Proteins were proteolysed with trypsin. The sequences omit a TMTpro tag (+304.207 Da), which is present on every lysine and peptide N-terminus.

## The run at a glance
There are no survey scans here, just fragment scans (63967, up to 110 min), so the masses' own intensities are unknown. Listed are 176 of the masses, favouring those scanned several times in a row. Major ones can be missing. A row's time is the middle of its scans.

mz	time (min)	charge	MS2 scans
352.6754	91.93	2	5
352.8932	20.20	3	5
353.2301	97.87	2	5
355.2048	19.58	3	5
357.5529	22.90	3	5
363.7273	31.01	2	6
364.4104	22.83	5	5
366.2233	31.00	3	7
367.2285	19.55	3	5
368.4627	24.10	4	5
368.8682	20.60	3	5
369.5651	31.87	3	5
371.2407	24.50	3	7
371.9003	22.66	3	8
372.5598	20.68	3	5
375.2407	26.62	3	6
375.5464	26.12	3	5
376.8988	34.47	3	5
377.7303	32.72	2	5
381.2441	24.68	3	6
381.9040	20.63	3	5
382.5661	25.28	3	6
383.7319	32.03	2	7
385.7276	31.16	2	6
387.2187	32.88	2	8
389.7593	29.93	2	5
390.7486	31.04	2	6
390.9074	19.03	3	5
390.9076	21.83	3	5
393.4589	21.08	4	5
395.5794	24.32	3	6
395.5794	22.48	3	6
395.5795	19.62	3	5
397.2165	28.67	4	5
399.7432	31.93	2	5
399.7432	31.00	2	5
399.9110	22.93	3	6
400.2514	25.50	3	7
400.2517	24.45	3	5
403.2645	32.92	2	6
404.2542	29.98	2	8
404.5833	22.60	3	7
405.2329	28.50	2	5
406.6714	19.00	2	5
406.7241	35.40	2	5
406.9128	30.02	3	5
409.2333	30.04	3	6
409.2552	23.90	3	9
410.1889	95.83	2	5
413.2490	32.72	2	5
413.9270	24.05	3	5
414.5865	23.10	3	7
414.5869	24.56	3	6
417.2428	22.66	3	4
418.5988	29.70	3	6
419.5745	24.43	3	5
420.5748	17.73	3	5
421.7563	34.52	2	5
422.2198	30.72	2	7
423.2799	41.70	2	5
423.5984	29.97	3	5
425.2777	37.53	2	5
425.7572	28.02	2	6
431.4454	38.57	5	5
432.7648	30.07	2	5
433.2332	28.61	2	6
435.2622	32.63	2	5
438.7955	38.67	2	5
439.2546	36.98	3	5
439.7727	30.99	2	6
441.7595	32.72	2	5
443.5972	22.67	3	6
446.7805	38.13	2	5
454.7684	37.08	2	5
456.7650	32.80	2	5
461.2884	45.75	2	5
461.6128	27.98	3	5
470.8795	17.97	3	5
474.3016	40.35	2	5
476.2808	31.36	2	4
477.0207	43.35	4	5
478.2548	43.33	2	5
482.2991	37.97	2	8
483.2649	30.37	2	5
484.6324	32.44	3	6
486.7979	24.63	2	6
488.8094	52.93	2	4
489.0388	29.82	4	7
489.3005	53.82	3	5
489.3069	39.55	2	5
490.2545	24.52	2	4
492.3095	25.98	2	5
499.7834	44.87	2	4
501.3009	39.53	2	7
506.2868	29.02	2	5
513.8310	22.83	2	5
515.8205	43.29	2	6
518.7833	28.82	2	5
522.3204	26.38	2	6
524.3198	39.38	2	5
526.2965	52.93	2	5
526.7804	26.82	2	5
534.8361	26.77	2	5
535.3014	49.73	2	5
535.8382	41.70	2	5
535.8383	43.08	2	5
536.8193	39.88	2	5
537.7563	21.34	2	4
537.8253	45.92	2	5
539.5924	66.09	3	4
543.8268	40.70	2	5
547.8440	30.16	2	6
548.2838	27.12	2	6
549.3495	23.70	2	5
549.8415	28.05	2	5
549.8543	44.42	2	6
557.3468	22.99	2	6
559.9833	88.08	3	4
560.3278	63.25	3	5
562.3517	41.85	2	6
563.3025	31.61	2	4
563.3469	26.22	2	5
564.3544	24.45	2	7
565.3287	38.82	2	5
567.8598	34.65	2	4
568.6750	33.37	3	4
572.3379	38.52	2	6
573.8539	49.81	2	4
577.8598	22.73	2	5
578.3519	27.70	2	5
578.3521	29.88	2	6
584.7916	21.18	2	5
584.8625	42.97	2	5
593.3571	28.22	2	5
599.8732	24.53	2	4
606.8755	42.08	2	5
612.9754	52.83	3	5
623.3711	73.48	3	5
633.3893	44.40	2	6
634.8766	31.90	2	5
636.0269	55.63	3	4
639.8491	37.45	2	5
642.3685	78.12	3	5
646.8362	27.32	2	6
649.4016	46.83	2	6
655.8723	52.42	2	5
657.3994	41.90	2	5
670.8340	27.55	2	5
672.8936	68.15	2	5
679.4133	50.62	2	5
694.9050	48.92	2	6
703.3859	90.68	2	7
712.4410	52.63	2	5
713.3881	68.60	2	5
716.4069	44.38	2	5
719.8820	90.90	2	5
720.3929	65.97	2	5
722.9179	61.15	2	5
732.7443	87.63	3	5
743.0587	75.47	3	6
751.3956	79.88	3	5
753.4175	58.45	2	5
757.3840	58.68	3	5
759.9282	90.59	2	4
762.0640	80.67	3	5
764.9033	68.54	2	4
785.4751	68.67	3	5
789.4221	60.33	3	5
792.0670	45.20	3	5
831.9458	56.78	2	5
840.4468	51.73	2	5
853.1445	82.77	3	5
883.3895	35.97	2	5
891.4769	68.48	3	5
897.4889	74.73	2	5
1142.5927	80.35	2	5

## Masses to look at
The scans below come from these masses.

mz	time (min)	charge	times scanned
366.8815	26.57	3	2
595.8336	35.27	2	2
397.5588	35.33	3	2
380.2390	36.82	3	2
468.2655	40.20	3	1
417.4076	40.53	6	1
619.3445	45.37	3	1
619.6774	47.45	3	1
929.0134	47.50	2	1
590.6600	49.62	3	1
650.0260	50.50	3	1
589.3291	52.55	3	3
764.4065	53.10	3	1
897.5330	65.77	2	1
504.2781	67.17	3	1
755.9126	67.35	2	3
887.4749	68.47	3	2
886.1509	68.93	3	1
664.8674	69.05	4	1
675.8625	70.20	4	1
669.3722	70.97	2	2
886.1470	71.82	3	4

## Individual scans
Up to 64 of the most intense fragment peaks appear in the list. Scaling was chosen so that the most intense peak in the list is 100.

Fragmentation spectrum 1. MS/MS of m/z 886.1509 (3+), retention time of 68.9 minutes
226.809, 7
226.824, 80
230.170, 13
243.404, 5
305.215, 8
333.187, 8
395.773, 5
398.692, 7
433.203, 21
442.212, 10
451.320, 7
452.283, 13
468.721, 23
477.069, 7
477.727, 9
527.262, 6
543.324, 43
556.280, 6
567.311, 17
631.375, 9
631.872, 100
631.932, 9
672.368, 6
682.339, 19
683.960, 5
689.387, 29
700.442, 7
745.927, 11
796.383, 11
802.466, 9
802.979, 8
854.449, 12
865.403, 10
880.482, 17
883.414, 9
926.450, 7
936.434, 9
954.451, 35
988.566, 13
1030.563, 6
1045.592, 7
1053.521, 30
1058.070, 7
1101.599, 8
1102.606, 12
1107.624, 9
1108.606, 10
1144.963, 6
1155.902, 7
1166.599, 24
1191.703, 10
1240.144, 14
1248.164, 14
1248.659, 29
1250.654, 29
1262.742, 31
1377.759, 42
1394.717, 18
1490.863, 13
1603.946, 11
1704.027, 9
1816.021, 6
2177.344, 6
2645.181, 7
Peaks accounted for: y9++ (631.872); y5+ (543.324); y10+ (1377.759); b6+ (954.451); y9+ (1262.742); b7+ (1053.521); y10++ (689.387); b8+ (1166.599); b3+ (682.339); b10+ (1394.717); p-NH3+++ (880.482); b2+ (567.311); b1+ (452.283); y11+ (1490.863); y11++ (745.927); b4+ (796.383); y12+ (1603.946); y8+ (1191.703); b5-H2O+ (865.403); b5+ (883.414); y12++ (802.466); b6-H2O+ (936.434); y3+ (333.187); cleaved tag (305.215); a6+ (926.450); y17++ (1045.592); y6+ (672.368)
Candidates, best first:
1. FDDNSAVLIN(+0.98)ASKEPIGTR - 99%

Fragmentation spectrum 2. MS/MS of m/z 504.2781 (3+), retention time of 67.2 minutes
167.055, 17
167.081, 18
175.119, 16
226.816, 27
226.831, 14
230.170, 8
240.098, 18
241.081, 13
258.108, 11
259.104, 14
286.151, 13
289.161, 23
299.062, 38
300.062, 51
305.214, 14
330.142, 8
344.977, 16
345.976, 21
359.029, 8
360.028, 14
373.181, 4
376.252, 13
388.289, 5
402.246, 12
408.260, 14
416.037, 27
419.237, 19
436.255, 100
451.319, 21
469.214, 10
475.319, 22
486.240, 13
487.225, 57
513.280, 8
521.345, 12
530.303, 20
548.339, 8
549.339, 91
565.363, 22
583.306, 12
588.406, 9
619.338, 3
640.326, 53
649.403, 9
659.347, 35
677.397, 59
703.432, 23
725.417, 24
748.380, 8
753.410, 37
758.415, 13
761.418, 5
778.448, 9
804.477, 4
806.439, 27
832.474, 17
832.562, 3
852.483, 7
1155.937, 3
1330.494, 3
Peaks accounted for: y8++ (436.255); b3+ (640.326); b4+ (753.410); y6+ (659.347); a4+ (725.417); y3+ (289.161); y5+ (530.303); y1+ (175.119); cleaved tag (305.214); y7+ (758.415); y4+ (402.246); b2+ (583.306); y5-NH3+ (513.280); b5+ (852.483)
Candidates, best first:
1. YDGLVEQLGGR - 99%

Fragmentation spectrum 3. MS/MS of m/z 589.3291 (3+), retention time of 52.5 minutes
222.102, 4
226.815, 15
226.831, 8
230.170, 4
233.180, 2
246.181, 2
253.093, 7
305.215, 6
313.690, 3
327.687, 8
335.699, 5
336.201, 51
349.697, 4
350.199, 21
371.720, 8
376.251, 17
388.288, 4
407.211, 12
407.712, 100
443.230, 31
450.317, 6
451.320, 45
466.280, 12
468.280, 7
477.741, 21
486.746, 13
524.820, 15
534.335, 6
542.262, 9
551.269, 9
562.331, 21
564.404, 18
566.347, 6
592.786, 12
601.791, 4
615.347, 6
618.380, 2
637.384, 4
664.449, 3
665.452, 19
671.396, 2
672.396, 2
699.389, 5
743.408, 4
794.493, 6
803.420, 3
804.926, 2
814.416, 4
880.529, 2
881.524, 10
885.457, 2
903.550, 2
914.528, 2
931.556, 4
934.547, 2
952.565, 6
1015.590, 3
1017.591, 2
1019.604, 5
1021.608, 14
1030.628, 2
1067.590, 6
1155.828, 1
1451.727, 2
Peaks accounted for: b4++ (407.712); y1+ (451.320); b5++ (443.230); b2+ (562.331); b6-H2O++ (477.741); b3++ (350.199); y3+ (665.452); y2+ (564.404); b1+ (376.251); b6++ (486.746); b8-H2O++ (592.786); y5+ (881.524); b7-H2O++ (542.262); b7++ (551.269); HD internal (253.093); y4+ (794.493); y7+ (1067.590); cleaved tag (305.215); y6+ (952.565); a2+ (534.335); b3+ (699.389); b4+ (814.416); b8++ (601.791); b5+ (885.457); y6-H2O+ (934.547); a3+ (671.396)
Candidates, best first:
1. AWHDASETIK - 99%

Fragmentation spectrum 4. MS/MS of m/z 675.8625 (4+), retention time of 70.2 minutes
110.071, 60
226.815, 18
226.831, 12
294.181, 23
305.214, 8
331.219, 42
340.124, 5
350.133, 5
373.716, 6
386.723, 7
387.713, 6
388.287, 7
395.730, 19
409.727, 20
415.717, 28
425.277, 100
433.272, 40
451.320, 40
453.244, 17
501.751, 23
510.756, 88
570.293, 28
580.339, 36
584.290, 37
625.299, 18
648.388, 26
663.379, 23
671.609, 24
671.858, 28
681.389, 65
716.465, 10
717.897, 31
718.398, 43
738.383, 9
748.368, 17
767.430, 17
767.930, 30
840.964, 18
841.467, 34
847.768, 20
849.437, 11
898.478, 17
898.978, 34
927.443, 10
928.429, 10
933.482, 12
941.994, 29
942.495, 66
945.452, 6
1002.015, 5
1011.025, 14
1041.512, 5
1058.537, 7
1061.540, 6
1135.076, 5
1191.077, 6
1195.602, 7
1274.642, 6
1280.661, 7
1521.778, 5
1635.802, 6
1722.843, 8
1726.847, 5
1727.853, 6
Peaks accounted for: y4++ (425.277); b6++ (510.756); b3+ (681.389); immonium H (110.071); y9++ 13C (718.398); b1+ (433.272); y1+ (451.320); b7++ (584.290); b2+ (580.339); y12++ 13C (898.978); y11++ 13C (841.467); y9++ (717.897); y10++ 13C (767.930); y13++ (941.994); p-NH3++++ 13C (671.858); p-NH3++++ (671.609); b6-H2O++ (501.751); b3-H2O+ (663.379); b4++ (409.727); y11++ (840.964); y10++ (767.430); b5++ (453.244); y12++ (898.478); y13-NH3++ (933.482); cleaved tag (305.214); HSD internal (340.124); SDF internal (350.133); y14-NH3++ (1002.015)
Candidates, best first:
1. QFTHSDFVNNLEDLREK - 99%

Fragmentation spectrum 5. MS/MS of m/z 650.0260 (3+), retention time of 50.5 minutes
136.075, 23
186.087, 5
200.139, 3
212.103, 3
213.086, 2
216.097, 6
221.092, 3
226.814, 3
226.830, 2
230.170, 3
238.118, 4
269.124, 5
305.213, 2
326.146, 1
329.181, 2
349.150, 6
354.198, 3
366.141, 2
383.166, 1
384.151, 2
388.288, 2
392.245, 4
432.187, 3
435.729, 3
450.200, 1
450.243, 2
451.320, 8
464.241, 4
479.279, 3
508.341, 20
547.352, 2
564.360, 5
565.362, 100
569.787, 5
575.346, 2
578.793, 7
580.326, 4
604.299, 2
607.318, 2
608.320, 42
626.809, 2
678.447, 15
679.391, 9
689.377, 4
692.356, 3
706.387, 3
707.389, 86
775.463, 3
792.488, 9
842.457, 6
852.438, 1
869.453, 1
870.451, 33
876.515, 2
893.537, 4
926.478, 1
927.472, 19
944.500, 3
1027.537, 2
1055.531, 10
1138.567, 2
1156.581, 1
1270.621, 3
Peaks accounted for: y3+ (565.362); b4+ (707.389); b3+ (608.320); b5+ (870.451); immonium Y (136.075); y2+ (508.341); b6+ (927.472); y4+ (678.447); b7+ (1055.531); a4+ (679.391); y5+ (792.488); y1+ (451.320); TN internal (216.097); YGQ internal (349.150); a5+ (842.457); GQ internal (186.087); a3+ (580.326); b1+ (392.245); b4-H2O+ (689.377); y6+ (893.537); YG internal (221.092); b9+ (1270.621); y5-NH3+ (775.463); b2+ (479.279); cleaved tag (305.213); y6-NH3+ (876.515); b8-H2O+ (1138.567); y3-H2O+ (547.352); a7+ (1027.537); TNI internal (329.181); b8+ (1156.581); b5-H2O+ (852.438); YGQT internal (450.200)
Candidates, best first:
1. SSEVYGQTNIGGK - 99%

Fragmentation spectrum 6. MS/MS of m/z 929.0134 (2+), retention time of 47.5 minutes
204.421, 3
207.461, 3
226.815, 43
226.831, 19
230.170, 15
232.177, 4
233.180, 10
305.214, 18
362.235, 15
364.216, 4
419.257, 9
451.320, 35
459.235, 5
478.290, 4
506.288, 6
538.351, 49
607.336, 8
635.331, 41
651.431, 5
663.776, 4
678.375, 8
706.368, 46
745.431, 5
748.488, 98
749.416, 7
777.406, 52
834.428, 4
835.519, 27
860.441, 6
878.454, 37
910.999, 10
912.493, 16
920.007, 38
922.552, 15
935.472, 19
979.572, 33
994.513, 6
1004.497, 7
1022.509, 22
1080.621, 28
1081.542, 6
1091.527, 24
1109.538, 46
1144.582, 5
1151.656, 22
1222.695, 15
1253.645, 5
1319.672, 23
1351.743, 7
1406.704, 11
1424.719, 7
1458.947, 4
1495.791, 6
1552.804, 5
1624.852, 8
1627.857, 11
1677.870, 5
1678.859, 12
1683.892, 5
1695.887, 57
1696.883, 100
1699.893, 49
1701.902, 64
Peaks accounted for: y4+ (748.488); b6+ (777.406); y2+ (538.351); b5+ (706.368); b10+ (1109.538); b4+ (635.331); p-H2O++ (920.007); b7+ (878.454); y1+ (451.320); y7+ (979.572); y8+ (1080.621); y5+ (835.519); b10-H2O+ (1091.527); b12+ (1319.672); y9+ (1151.656); b9+ (1022.509); b8+ (935.472); cleaved tag (305.214); y10+ (1222.695); y6+ (922.552); b1+ (362.235); b13+ (1406.704); b2+ (419.257); a4+ (607.336); a5+ (678.375); b9-H2O+ (1004.497); y11+ (1351.743); b3+ (506.288); b7-H2O+ (860.441); a9+ (994.513); a10+ (1081.542); y13+ (1495.791); y3+ (651.431); a3+ (478.290)
Candidates, best first:
1. GGSEAATGSSPLSK - 99%

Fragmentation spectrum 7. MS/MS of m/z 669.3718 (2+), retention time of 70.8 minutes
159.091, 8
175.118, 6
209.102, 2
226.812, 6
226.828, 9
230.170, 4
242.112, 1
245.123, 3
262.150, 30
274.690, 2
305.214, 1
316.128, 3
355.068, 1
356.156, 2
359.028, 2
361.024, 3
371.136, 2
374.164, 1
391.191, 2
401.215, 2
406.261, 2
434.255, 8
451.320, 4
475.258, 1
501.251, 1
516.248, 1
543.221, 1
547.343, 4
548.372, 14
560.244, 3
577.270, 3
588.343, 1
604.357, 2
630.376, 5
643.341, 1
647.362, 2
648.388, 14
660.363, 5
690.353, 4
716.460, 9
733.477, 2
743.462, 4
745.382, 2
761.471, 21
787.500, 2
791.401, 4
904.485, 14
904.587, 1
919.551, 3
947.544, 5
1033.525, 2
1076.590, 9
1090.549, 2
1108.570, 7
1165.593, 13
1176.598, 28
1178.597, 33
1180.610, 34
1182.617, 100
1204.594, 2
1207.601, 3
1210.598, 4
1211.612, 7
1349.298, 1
Peaks accounted for: y2+ (262.150); b4+ (761.471); y7+ (904.485); b3+ (648.388); b6+ (1076.590); b1+ (434.255); immonium W (159.091); y1+ (175.118); p-H2O++ (660.363); b5+ (947.544); b3-H2O+ (630.376); b2+ (547.343); b4-H2O+ (743.462); y6+ (791.401); y5+ (690.353); y4-NH3+ (560.244); y2-NH3+ (245.123); y4+ (577.270); a5+ (919.551); y3+ (391.191); a4+ (733.477); TLW internal (401.215); a1+ (406.261); y3-NH3+ (374.164); cleaved tag (305.214)
Candidates, best first:
1. ELTLWESR - 99%

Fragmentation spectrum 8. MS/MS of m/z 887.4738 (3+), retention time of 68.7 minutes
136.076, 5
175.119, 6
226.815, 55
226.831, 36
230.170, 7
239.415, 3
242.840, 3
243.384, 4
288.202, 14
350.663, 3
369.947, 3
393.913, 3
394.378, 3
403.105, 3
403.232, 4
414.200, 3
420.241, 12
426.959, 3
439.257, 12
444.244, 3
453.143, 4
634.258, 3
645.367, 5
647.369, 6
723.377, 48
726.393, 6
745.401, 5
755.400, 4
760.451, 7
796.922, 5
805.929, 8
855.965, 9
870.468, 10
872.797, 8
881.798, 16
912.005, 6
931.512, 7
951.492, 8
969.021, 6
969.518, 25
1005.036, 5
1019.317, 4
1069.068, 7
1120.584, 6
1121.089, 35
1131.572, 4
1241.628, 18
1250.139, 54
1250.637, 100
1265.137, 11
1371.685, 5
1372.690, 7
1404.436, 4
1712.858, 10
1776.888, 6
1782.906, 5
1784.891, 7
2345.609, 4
Peaks accounted for: y6+ (723.377); y21++ 13C (1121.089); b16++ 13C (969.518); b1+ (420.241); b5++ (439.257); y8+ (951.492); y12+ 13C (1372.690); b6-NH3+ (931.512); b11++ (726.393); b16++ (969.021); y1+ (175.119); y21++ (1120.584); immonium Y (136.076); y12+ (1371.685); y17+ (1782.906); b13-NH3++ (796.922); y14-H2O++ (755.400)
Candidates, best first:
1. DTSLRAPSGVYGTVIDAQVYSR selected as M+1 - 85%
2. something unlisted - 15%

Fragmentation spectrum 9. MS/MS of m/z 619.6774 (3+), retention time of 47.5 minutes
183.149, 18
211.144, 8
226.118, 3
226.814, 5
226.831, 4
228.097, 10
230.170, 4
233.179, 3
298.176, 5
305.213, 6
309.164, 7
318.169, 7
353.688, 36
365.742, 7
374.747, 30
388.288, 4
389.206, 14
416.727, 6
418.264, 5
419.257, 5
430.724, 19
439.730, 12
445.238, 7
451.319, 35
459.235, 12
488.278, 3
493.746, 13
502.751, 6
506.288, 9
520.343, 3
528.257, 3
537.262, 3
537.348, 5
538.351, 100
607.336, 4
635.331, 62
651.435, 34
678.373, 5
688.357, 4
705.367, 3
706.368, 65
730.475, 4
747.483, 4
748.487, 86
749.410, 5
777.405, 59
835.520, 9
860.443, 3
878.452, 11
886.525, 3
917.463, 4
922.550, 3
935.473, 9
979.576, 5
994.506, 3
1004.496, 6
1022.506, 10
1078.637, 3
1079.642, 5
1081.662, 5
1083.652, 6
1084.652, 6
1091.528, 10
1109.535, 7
Same neutral mass as scan 6, at another charge and at about the same time. Recurring here: that scan's b10+, y1+, y2+, y3+, y4+, y5+, y6+ and y7+.
Peaks accounted for: y2+ (538.351); y4+ (748.487); b5+ (706.368); b4+ (635.331); b6+ (777.405); y1+ (451.319); y3+ (651.435); y4++ (374.747); PL-CO internal (183.149); b7+ (878.452); b10-H2O+ (1091.528); b9+ (1022.506); b8+ (935.473); y5+ (835.520); b3+ (506.288); PL internal (211.144); b10+ (1109.535); y4-H2O++ (365.742); b9-H2O+ (1004.496); cleaved tag (305.213); a5+ (678.373); a6+ (749.410); b2+ (419.257); SPL internal (298.176); y5++ (418.264); y7+ (979.576); a4+ (607.336); b5-H2O+ (688.357); y4-H2O+ (730.475); b8-H2O+ (917.463); y6+ (922.550); a9+ (994.506); b3-H2O+ (488.278); y2-H2O+ (520.343); b7-H2O+ (860.443)
Candidates, best first:
1. GGSEAATGSSPLSK - 99%

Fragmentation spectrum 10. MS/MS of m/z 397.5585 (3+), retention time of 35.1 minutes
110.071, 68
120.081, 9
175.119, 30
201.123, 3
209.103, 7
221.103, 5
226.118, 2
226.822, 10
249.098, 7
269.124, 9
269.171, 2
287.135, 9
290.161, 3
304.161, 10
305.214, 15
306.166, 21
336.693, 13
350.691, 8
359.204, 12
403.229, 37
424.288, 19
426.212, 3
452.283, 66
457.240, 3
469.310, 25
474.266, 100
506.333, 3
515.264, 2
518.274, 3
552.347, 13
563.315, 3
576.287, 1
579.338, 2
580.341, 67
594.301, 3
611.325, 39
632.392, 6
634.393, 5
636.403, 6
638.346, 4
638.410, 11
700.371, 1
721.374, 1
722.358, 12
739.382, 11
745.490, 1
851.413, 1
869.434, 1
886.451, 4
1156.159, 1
Peaks accounted for: y4+ (474.266); immonium H (110.071); b2+ (580.341); b1+ (452.283); y5+ (611.325); y3+ (403.229); y1+ (175.119); y5++ (306.166); a1+ (424.288); cleaved tag (305.214); a2+ (552.347); b3++ (359.204); y6-NH3+ (722.358); y6+ (739.382); y2+ (304.161); immonium F (120.081); y2-NH3+ (287.135); b3-NH3++ (350.691); HA internal (209.103); y4-NH3+ (457.240); b2-NH3+ (563.315); y5-NH3+ (594.301); y6-H2O+ (721.374); b3-NH3+ (700.371)
Candidates, best first:
1. FQHAVER - 99%

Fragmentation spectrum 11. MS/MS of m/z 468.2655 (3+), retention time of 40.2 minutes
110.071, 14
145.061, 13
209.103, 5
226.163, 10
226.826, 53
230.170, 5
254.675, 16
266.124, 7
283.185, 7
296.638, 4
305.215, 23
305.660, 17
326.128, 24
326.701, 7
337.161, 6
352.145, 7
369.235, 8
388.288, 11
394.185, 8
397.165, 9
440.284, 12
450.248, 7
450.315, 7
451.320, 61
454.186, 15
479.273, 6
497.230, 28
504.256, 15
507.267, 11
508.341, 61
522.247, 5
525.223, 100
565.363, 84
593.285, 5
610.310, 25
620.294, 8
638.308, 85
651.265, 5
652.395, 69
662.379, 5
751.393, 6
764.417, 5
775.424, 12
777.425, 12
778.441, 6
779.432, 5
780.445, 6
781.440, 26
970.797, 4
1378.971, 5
Peaks accounted for: no ion series assigned
Candidates, best first: no confident match

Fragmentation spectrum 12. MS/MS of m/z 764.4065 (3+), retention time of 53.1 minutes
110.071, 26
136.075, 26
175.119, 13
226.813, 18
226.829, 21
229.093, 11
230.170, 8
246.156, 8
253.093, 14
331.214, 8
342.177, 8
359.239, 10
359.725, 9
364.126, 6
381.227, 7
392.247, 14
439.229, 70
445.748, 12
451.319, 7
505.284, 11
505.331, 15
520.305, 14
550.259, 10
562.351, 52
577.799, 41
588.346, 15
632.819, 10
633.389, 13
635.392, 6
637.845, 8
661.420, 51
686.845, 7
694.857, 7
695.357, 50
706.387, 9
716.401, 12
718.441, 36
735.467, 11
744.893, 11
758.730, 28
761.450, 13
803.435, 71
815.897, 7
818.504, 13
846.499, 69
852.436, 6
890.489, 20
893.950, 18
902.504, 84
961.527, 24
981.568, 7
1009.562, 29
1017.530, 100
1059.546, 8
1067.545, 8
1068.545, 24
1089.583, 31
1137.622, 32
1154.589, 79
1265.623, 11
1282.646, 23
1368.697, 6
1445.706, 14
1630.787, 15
Peaks accounted for: y9+ (1017.530); y8+ (902.504); y10+ (1154.589); y7+ (803.435); b6+ (846.499); b3+ (562.351); b4+ (661.420); b10++ (695.357); y10++ (577.799); b5+ (718.441); b8+ (1137.622); b7+ (1009.562); p-NH3+++ (758.730); immonium H (110.071); immonium Y (136.075); y11+ (1282.646); y16++ (893.950); b2+ (505.331); y5+ (588.346); y14+ (1630.787); y12+ (1445.706); HD internal (253.093); b1+ (392.247); y1+ (175.119); a6+ (818.504); y6+ (716.401); b11++ (744.893); y11-NH3+ (1265.623); y11-H2O++ (632.819); y3+ (359.239); GVGQ internal (342.177); y2+ (246.156); b9++ (637.845); y14++ (815.897); a7+ (981.568); b10-NH3++ (686.845); b13++ (852.436)
Candidates, best first:
1. SIGVGQYQHDVSQTQLAR - 99%

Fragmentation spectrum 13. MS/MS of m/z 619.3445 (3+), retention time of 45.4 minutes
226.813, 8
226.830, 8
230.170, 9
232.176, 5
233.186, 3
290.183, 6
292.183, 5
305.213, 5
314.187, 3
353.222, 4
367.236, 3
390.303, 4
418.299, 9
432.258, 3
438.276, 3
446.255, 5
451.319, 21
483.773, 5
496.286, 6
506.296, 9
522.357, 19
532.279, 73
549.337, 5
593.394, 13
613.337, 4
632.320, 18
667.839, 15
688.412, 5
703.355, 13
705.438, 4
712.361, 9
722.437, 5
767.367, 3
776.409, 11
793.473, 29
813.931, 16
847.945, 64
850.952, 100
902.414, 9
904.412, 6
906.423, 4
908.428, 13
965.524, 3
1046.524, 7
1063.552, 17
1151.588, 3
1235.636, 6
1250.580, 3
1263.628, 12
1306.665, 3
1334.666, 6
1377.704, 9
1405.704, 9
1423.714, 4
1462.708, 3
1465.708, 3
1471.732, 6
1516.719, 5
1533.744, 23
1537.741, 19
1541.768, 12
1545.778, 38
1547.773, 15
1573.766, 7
Peaks accounted for: b7++ (532.279); y5+ (793.473); y1+ (451.319); y2+ (522.357); b9++ (632.320); b7+ (1063.552); b10++ (667.839); b11++ (703.355); y3+ (593.394); b9+ (1263.628); a11+ (1377.704); b11+ (1405.704); b1+ (418.299); b7-NH3+ (1046.524); b10+ (1334.666); a9+ (1235.636); cleaved tag (305.213); y4+ (722.437); b5++ (446.255); b2+ (549.337); b3-NH3+ (688.412); a1+ (390.303); b3++ (353.222); p-H2O+++ (613.337); b3+ (705.438); y7+ (965.524); a10+ (1306.665); y9+ (1151.588)
Candidates, best first:
1. IMRGEGDAEAAK - 99%

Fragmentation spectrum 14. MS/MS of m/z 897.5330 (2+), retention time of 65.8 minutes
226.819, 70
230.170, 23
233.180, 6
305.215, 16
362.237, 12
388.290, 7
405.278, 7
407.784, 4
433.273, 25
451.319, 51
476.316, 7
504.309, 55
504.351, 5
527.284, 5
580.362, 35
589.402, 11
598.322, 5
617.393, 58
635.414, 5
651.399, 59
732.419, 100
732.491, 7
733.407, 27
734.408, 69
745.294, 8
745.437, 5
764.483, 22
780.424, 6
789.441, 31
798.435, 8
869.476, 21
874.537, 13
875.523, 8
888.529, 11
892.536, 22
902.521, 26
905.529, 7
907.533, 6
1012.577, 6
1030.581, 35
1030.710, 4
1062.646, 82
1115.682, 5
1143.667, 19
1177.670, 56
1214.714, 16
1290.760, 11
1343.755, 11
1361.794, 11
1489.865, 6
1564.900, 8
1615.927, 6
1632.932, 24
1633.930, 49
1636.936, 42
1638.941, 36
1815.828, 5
Peaks accounted for: b5+ (732.419); y7+ (1062.646); y3+ (651.399); b4+ (617.393); y8+ (1177.670); b3+ (504.309); y1+ (451.319); y2+ (580.362); b8+ (1030.581); b6+ (789.441); b7+ (902.521); b2+ (433.273); y4+ (764.483); y5+ (892.536); b9+ (1143.667); b10+ (1214.714); cleaved tag (305.215); y5-H2O+ (874.537); b1+ (362.237); a4+ (589.402); y9+ (1290.760); b11+ (1343.755); p-H2O++ (888.529); y10+ (1361.794); a2+ (405.278); a3+ (476.316); b8-H2O+ (1012.577)
Candidates, best first:
1. GAALN(+0.98)GIQIAEK - 99%

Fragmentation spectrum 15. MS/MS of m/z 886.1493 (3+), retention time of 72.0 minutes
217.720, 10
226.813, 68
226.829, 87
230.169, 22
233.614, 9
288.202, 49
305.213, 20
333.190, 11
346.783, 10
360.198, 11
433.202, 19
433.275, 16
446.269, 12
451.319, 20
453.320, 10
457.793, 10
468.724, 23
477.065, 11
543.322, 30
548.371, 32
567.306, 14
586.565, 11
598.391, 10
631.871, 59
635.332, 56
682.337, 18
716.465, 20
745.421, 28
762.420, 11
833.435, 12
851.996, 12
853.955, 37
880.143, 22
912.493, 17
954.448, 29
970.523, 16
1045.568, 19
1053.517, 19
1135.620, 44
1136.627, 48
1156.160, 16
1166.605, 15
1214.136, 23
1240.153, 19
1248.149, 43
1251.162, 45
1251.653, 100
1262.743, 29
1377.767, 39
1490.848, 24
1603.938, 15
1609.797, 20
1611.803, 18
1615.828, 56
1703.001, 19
The same precursor as scan 1, but 3 min later. Recurring here: that scan's b8+, y3+, y5+, y9+, y9++, y10+, y11+ and y12+.
Peaks accounted for: y9++ (631.871); y10+ (1377.767); y5+ (543.322); y9+ (1262.743); b6+ (954.448); y11+ (1490.848); p-H2O+++ (880.143); cleaved tag (305.213); y13+ (1703.001); y17++ (1045.568); b7+ (1053.517); b3+ (682.337); b8+ (1166.605); y12+ (1603.938); b2+ (567.306); y4+ (446.269); y13++ (851.996); y3+ (333.190)
Candidates, best first:
1. FDDNSAVLIN(+0.98)ASKEPIGTR - 99%

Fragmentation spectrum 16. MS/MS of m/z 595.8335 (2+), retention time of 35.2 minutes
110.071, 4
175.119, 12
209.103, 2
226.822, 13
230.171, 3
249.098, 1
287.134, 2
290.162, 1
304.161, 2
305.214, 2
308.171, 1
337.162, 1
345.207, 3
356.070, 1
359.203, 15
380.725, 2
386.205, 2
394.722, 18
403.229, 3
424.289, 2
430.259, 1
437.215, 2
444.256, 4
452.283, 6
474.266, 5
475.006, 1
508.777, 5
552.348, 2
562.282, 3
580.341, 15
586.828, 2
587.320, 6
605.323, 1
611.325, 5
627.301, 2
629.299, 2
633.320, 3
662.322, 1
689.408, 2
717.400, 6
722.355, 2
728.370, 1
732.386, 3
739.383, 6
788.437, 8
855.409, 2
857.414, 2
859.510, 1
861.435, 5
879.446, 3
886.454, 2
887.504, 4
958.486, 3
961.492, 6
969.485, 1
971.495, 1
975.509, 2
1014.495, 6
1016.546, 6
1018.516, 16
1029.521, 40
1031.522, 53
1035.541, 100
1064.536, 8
The same neutral mass as scan 10, at another charge and at about the same time. The peaks in common include that scan's b1+, b2+, y1+, y2+, y3+, y4+, y5+ and y6+.
Peaks accounted for: b4++ (394.722); b2+ (580.341); y1+ (175.119); b4+ (788.437); b1+ (452.283); y6+ (739.383); p-NH3++ (587.320); b3+ (717.400); b6+ (1016.546); b6++ (508.777); y5+ (611.325); y4+ (474.266); immonium H (110.071); b5+ (887.504); b5++ (444.256); y3+ (403.229); a3+ (689.408); y2+ (304.161); p-H2O++ (586.828); y3-NH3+ (386.205); y6-NH3+ (722.355); HAVE internal (437.215); a2+ (552.348); a1+ (424.289); cleaved tag (305.214); y2-NH3+ (287.134); QHA internal (337.162); HAV internal (308.171); a5+ (859.510)
Candidates, best first:
1. FQHAVER - 99%

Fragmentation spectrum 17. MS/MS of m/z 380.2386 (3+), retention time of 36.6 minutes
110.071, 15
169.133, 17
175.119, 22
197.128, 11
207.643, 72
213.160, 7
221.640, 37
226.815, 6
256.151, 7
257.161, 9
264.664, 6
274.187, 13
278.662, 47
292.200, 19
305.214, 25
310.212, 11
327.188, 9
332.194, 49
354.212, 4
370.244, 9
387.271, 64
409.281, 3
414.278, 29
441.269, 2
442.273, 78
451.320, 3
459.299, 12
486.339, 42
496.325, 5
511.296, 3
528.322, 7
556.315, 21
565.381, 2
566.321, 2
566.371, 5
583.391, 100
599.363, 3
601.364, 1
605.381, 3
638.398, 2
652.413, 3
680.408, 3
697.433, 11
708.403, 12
Peaks accounted for: y5+ (583.391); b1+ (442.273); y3+ (387.271); b2++ (278.662); y4+ (486.339); b1++ (221.640); a1+ (414.278); cleaved tag (305.214); y1+ (175.119); b2+ (556.315); y5++ (292.200); PV-CO internal (169.133); immonium H (110.071); y2+ (274.187); y6+ (697.433); PVL internal (310.212); PV internal (197.128); b3++ (327.188); y2-NH3+ (257.161); y3-NH3+ (370.244); a2+ (528.322); VL internal (213.160); y6-NH3+ (680.408); PVLV internal (409.281)
Candidates, best first:
1. HNPVLVR - 99%

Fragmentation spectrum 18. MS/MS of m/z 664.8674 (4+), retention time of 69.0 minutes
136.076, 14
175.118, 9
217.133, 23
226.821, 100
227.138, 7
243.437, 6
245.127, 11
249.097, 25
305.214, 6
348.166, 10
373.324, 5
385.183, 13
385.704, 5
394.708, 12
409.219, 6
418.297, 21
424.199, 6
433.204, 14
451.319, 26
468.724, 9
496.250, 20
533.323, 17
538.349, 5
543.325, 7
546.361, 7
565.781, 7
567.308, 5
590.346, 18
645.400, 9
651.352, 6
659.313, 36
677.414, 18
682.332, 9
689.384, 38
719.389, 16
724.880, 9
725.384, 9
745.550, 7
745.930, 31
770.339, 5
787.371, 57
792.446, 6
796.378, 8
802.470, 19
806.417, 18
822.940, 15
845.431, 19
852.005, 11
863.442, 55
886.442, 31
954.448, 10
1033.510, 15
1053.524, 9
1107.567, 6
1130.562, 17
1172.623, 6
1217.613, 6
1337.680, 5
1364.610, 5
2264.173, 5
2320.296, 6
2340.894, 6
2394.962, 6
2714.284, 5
Same neutral mass as scan 1, at another charge and at about the same time. The peaks in common include that scan's b3+, b4+, b6+, b7+, y5+, y10++, y11++ and y12++.
Peaks accounted for: y10++ (689.384); y11++ (745.930); y12++ (802.470); y13++ (852.005); b6+ (954.448); y1+ (175.118); b3+ (682.332); b7+ (1053.524); b4+ (796.378); y5+ (543.325); cleaved tag (305.214); b2+ (567.308)
Candidates, best first:
1. FDDNSAVLIN(+0.98)ASKEPIGTR - 90%

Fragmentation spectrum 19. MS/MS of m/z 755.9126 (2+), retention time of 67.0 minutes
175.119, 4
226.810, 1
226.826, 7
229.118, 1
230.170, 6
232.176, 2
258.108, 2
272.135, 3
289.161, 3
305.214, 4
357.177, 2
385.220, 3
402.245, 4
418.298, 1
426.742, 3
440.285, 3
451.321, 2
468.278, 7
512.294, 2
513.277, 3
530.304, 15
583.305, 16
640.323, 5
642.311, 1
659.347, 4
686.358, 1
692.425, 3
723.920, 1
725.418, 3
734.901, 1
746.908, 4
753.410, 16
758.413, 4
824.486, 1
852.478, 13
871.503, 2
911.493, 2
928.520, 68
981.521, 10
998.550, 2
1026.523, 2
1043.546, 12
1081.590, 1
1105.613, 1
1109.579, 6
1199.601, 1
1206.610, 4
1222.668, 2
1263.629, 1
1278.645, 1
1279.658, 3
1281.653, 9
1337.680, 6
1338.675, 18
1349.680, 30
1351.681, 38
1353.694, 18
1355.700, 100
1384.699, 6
The same neutral mass as scan 2, at another charge and at about the same time. Recurring here: that scan's b4+, b5+, y1+, y3+, y4+, y5+, y6+ and y7+.
Peaks accounted for: y9+ (928.520); b4+ (753.410); b2+ (583.305); y5+ (530.304); b5+ (852.478); y10+ (1043.546); b6+ (981.521); b1+ (468.278); b7+ (1109.579); b3+ (640.323); p-H2O++ (746.908); y1+ (175.119); y6+ (659.347); cleaved tag (305.214); y4+ (402.245); y7+ (758.413); a4+ (725.418); y3+ (289.161); y5-NH3+ (513.277); a1+ (440.285); y4-NH3+ (385.220); y3-NH3+ (272.135); y8+ (871.503); VEQ internal (357.177); EQ internal (258.108); y9-NH3+ (911.493); b8+ (1222.668); y10-NH3+ (1026.523); a5+ (824.486); a7+ (1081.590); VE internal (229.118)
Candidates, best first:
1. YDGLVEQLGGR - 99%

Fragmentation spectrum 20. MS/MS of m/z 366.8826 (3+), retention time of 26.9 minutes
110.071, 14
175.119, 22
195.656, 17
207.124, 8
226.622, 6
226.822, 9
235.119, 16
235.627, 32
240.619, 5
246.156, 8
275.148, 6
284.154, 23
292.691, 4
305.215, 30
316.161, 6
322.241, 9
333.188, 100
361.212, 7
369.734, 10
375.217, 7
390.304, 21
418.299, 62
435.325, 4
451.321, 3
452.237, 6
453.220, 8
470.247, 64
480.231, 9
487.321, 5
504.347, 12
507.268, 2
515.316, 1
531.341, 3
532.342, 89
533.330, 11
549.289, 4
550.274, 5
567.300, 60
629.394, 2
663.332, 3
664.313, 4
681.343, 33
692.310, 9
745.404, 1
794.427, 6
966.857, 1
Peaks accounted for: y3+ (333.188); b2+ (532.342); y4+ (470.247); b1+ (418.299); y5+ (567.300); y6+ (681.343); y4++ (235.627); cleaved tag (305.215); y5++ (284.154); y1+ (175.119); a1+ (390.304); PH internal (235.119); immonium H (110.071); a2+ (504.347); y2+ (246.156); y4-NH3+ (453.220); PH-CO internal (207.124); b4-NH3++ (375.217); y5-H2O++ (275.148); y4-H2O+ (452.237); y4-H2O++ (226.622); y3-NH3+ (316.161); y5-NH3+ (550.274); y5-H2O+ (549.289); y6-NH3+ (664.313); y6-H2O+ (663.332); b3+ (629.394); b2-NH3+ (515.316)
Candidates, best first:
1. INPHSAR - 99%

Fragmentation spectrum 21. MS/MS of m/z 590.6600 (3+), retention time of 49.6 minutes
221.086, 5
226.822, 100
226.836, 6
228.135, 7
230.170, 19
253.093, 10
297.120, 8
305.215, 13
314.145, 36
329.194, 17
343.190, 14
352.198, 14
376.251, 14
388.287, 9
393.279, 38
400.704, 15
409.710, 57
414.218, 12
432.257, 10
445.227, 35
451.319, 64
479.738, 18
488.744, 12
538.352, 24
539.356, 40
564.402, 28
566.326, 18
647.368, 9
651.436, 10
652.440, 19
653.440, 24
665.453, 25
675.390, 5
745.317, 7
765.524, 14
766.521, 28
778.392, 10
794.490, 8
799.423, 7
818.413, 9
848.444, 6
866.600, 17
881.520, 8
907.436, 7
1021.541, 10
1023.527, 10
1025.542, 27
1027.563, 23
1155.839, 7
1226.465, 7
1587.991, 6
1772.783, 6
Compared with scan 3, the neutral mass is about 3.99 Da heavier. Recurring here: that scan's b1+, y1+, y2+, y3+, y4+ and y5+. Moved by the same mass, divided by the ion's charge: that scan's b2+ to 566.326, b3++ to 352.198, b4+ to 818.413, b4++ to 409.710, b5++ to 445.227.
Peaks accounted for: y1+ (451.319); b4++ (409.710); b5++ (445.227); y2+ (564.402); y3+ (665.453); b6-H2O++ (479.738); b2+ (566.326); b4-H2O++ (400.704); b3-H2O++ (343.190); b1+ (376.251); b3++ (352.198); cleaved tag (305.215); b6++ (488.744); y5-H2O++ (432.257); b4+ (818.413); y5+ (881.520); y4+ (794.490); a3+ (675.390)
Candidates, best first:
1. AW(+3.99)HDASETIK - 90%

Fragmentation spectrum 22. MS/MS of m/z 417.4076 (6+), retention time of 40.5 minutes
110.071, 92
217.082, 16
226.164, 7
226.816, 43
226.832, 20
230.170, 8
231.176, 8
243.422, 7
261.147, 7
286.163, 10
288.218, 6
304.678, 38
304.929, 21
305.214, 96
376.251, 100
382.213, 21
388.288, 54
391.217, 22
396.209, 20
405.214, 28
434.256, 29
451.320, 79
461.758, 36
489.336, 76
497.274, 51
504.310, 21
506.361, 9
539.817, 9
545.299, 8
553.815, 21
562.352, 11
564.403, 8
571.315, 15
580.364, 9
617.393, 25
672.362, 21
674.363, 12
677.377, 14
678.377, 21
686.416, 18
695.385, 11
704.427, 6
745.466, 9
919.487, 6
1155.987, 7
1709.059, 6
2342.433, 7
Peaks accounted for: cleaved tag (305.214); immonium H (110.071); y1+ (451.320); b6++ (497.274); b5++ (461.758); b1+ (434.256); b4++ (405.214); b3+ (672.362); b7++ (553.815); b4-H2O++ (396.209); b2+ (571.315); y3-H2O+ (677.377); y2-H2O+ (562.352); y3+ (695.385); b2++ (286.163); y2+ (580.364); y1++ (226.164)
Candidates, best first:
1. EHTHLALHKEDEK - 99%

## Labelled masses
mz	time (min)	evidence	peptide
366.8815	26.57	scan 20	INPHSAR
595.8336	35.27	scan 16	FQHAVER
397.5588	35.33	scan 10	FQHAVER
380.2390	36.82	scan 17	HNPVLVR
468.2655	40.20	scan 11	not assigned
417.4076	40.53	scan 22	EHTHLALHKEDEK
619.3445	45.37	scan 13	IMRGEGDAEAAK
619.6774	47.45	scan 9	GGSEAATGSSPLSK
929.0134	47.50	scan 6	GGSEAATGSSPLSK
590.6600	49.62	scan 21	AW(+3.99)HDASETIK
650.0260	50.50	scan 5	SSEVYGQTNIGGK
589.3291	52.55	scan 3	AWHDASETIK
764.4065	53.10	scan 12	SIGVGQYQHDVSQTQLAR
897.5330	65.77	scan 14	GAALN(+0.98)GIQIAEK
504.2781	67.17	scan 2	YDGLVEQLGGR
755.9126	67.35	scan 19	YDGLVEQLGGR
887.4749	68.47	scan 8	DTSLRAPSGVYGTVIDAQVYSR selected as M+1
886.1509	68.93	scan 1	FDDNSAVLIN(+0.98)ASKEPIGTR
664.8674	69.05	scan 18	FDDNSAVLIN(+0.98)ASKEPIGTR
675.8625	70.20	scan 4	QFTHSDFVNNLEDLREK
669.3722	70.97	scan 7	ELTLWESR
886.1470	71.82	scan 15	FDDNSAVLIN(+0.98)ASKEPIGTR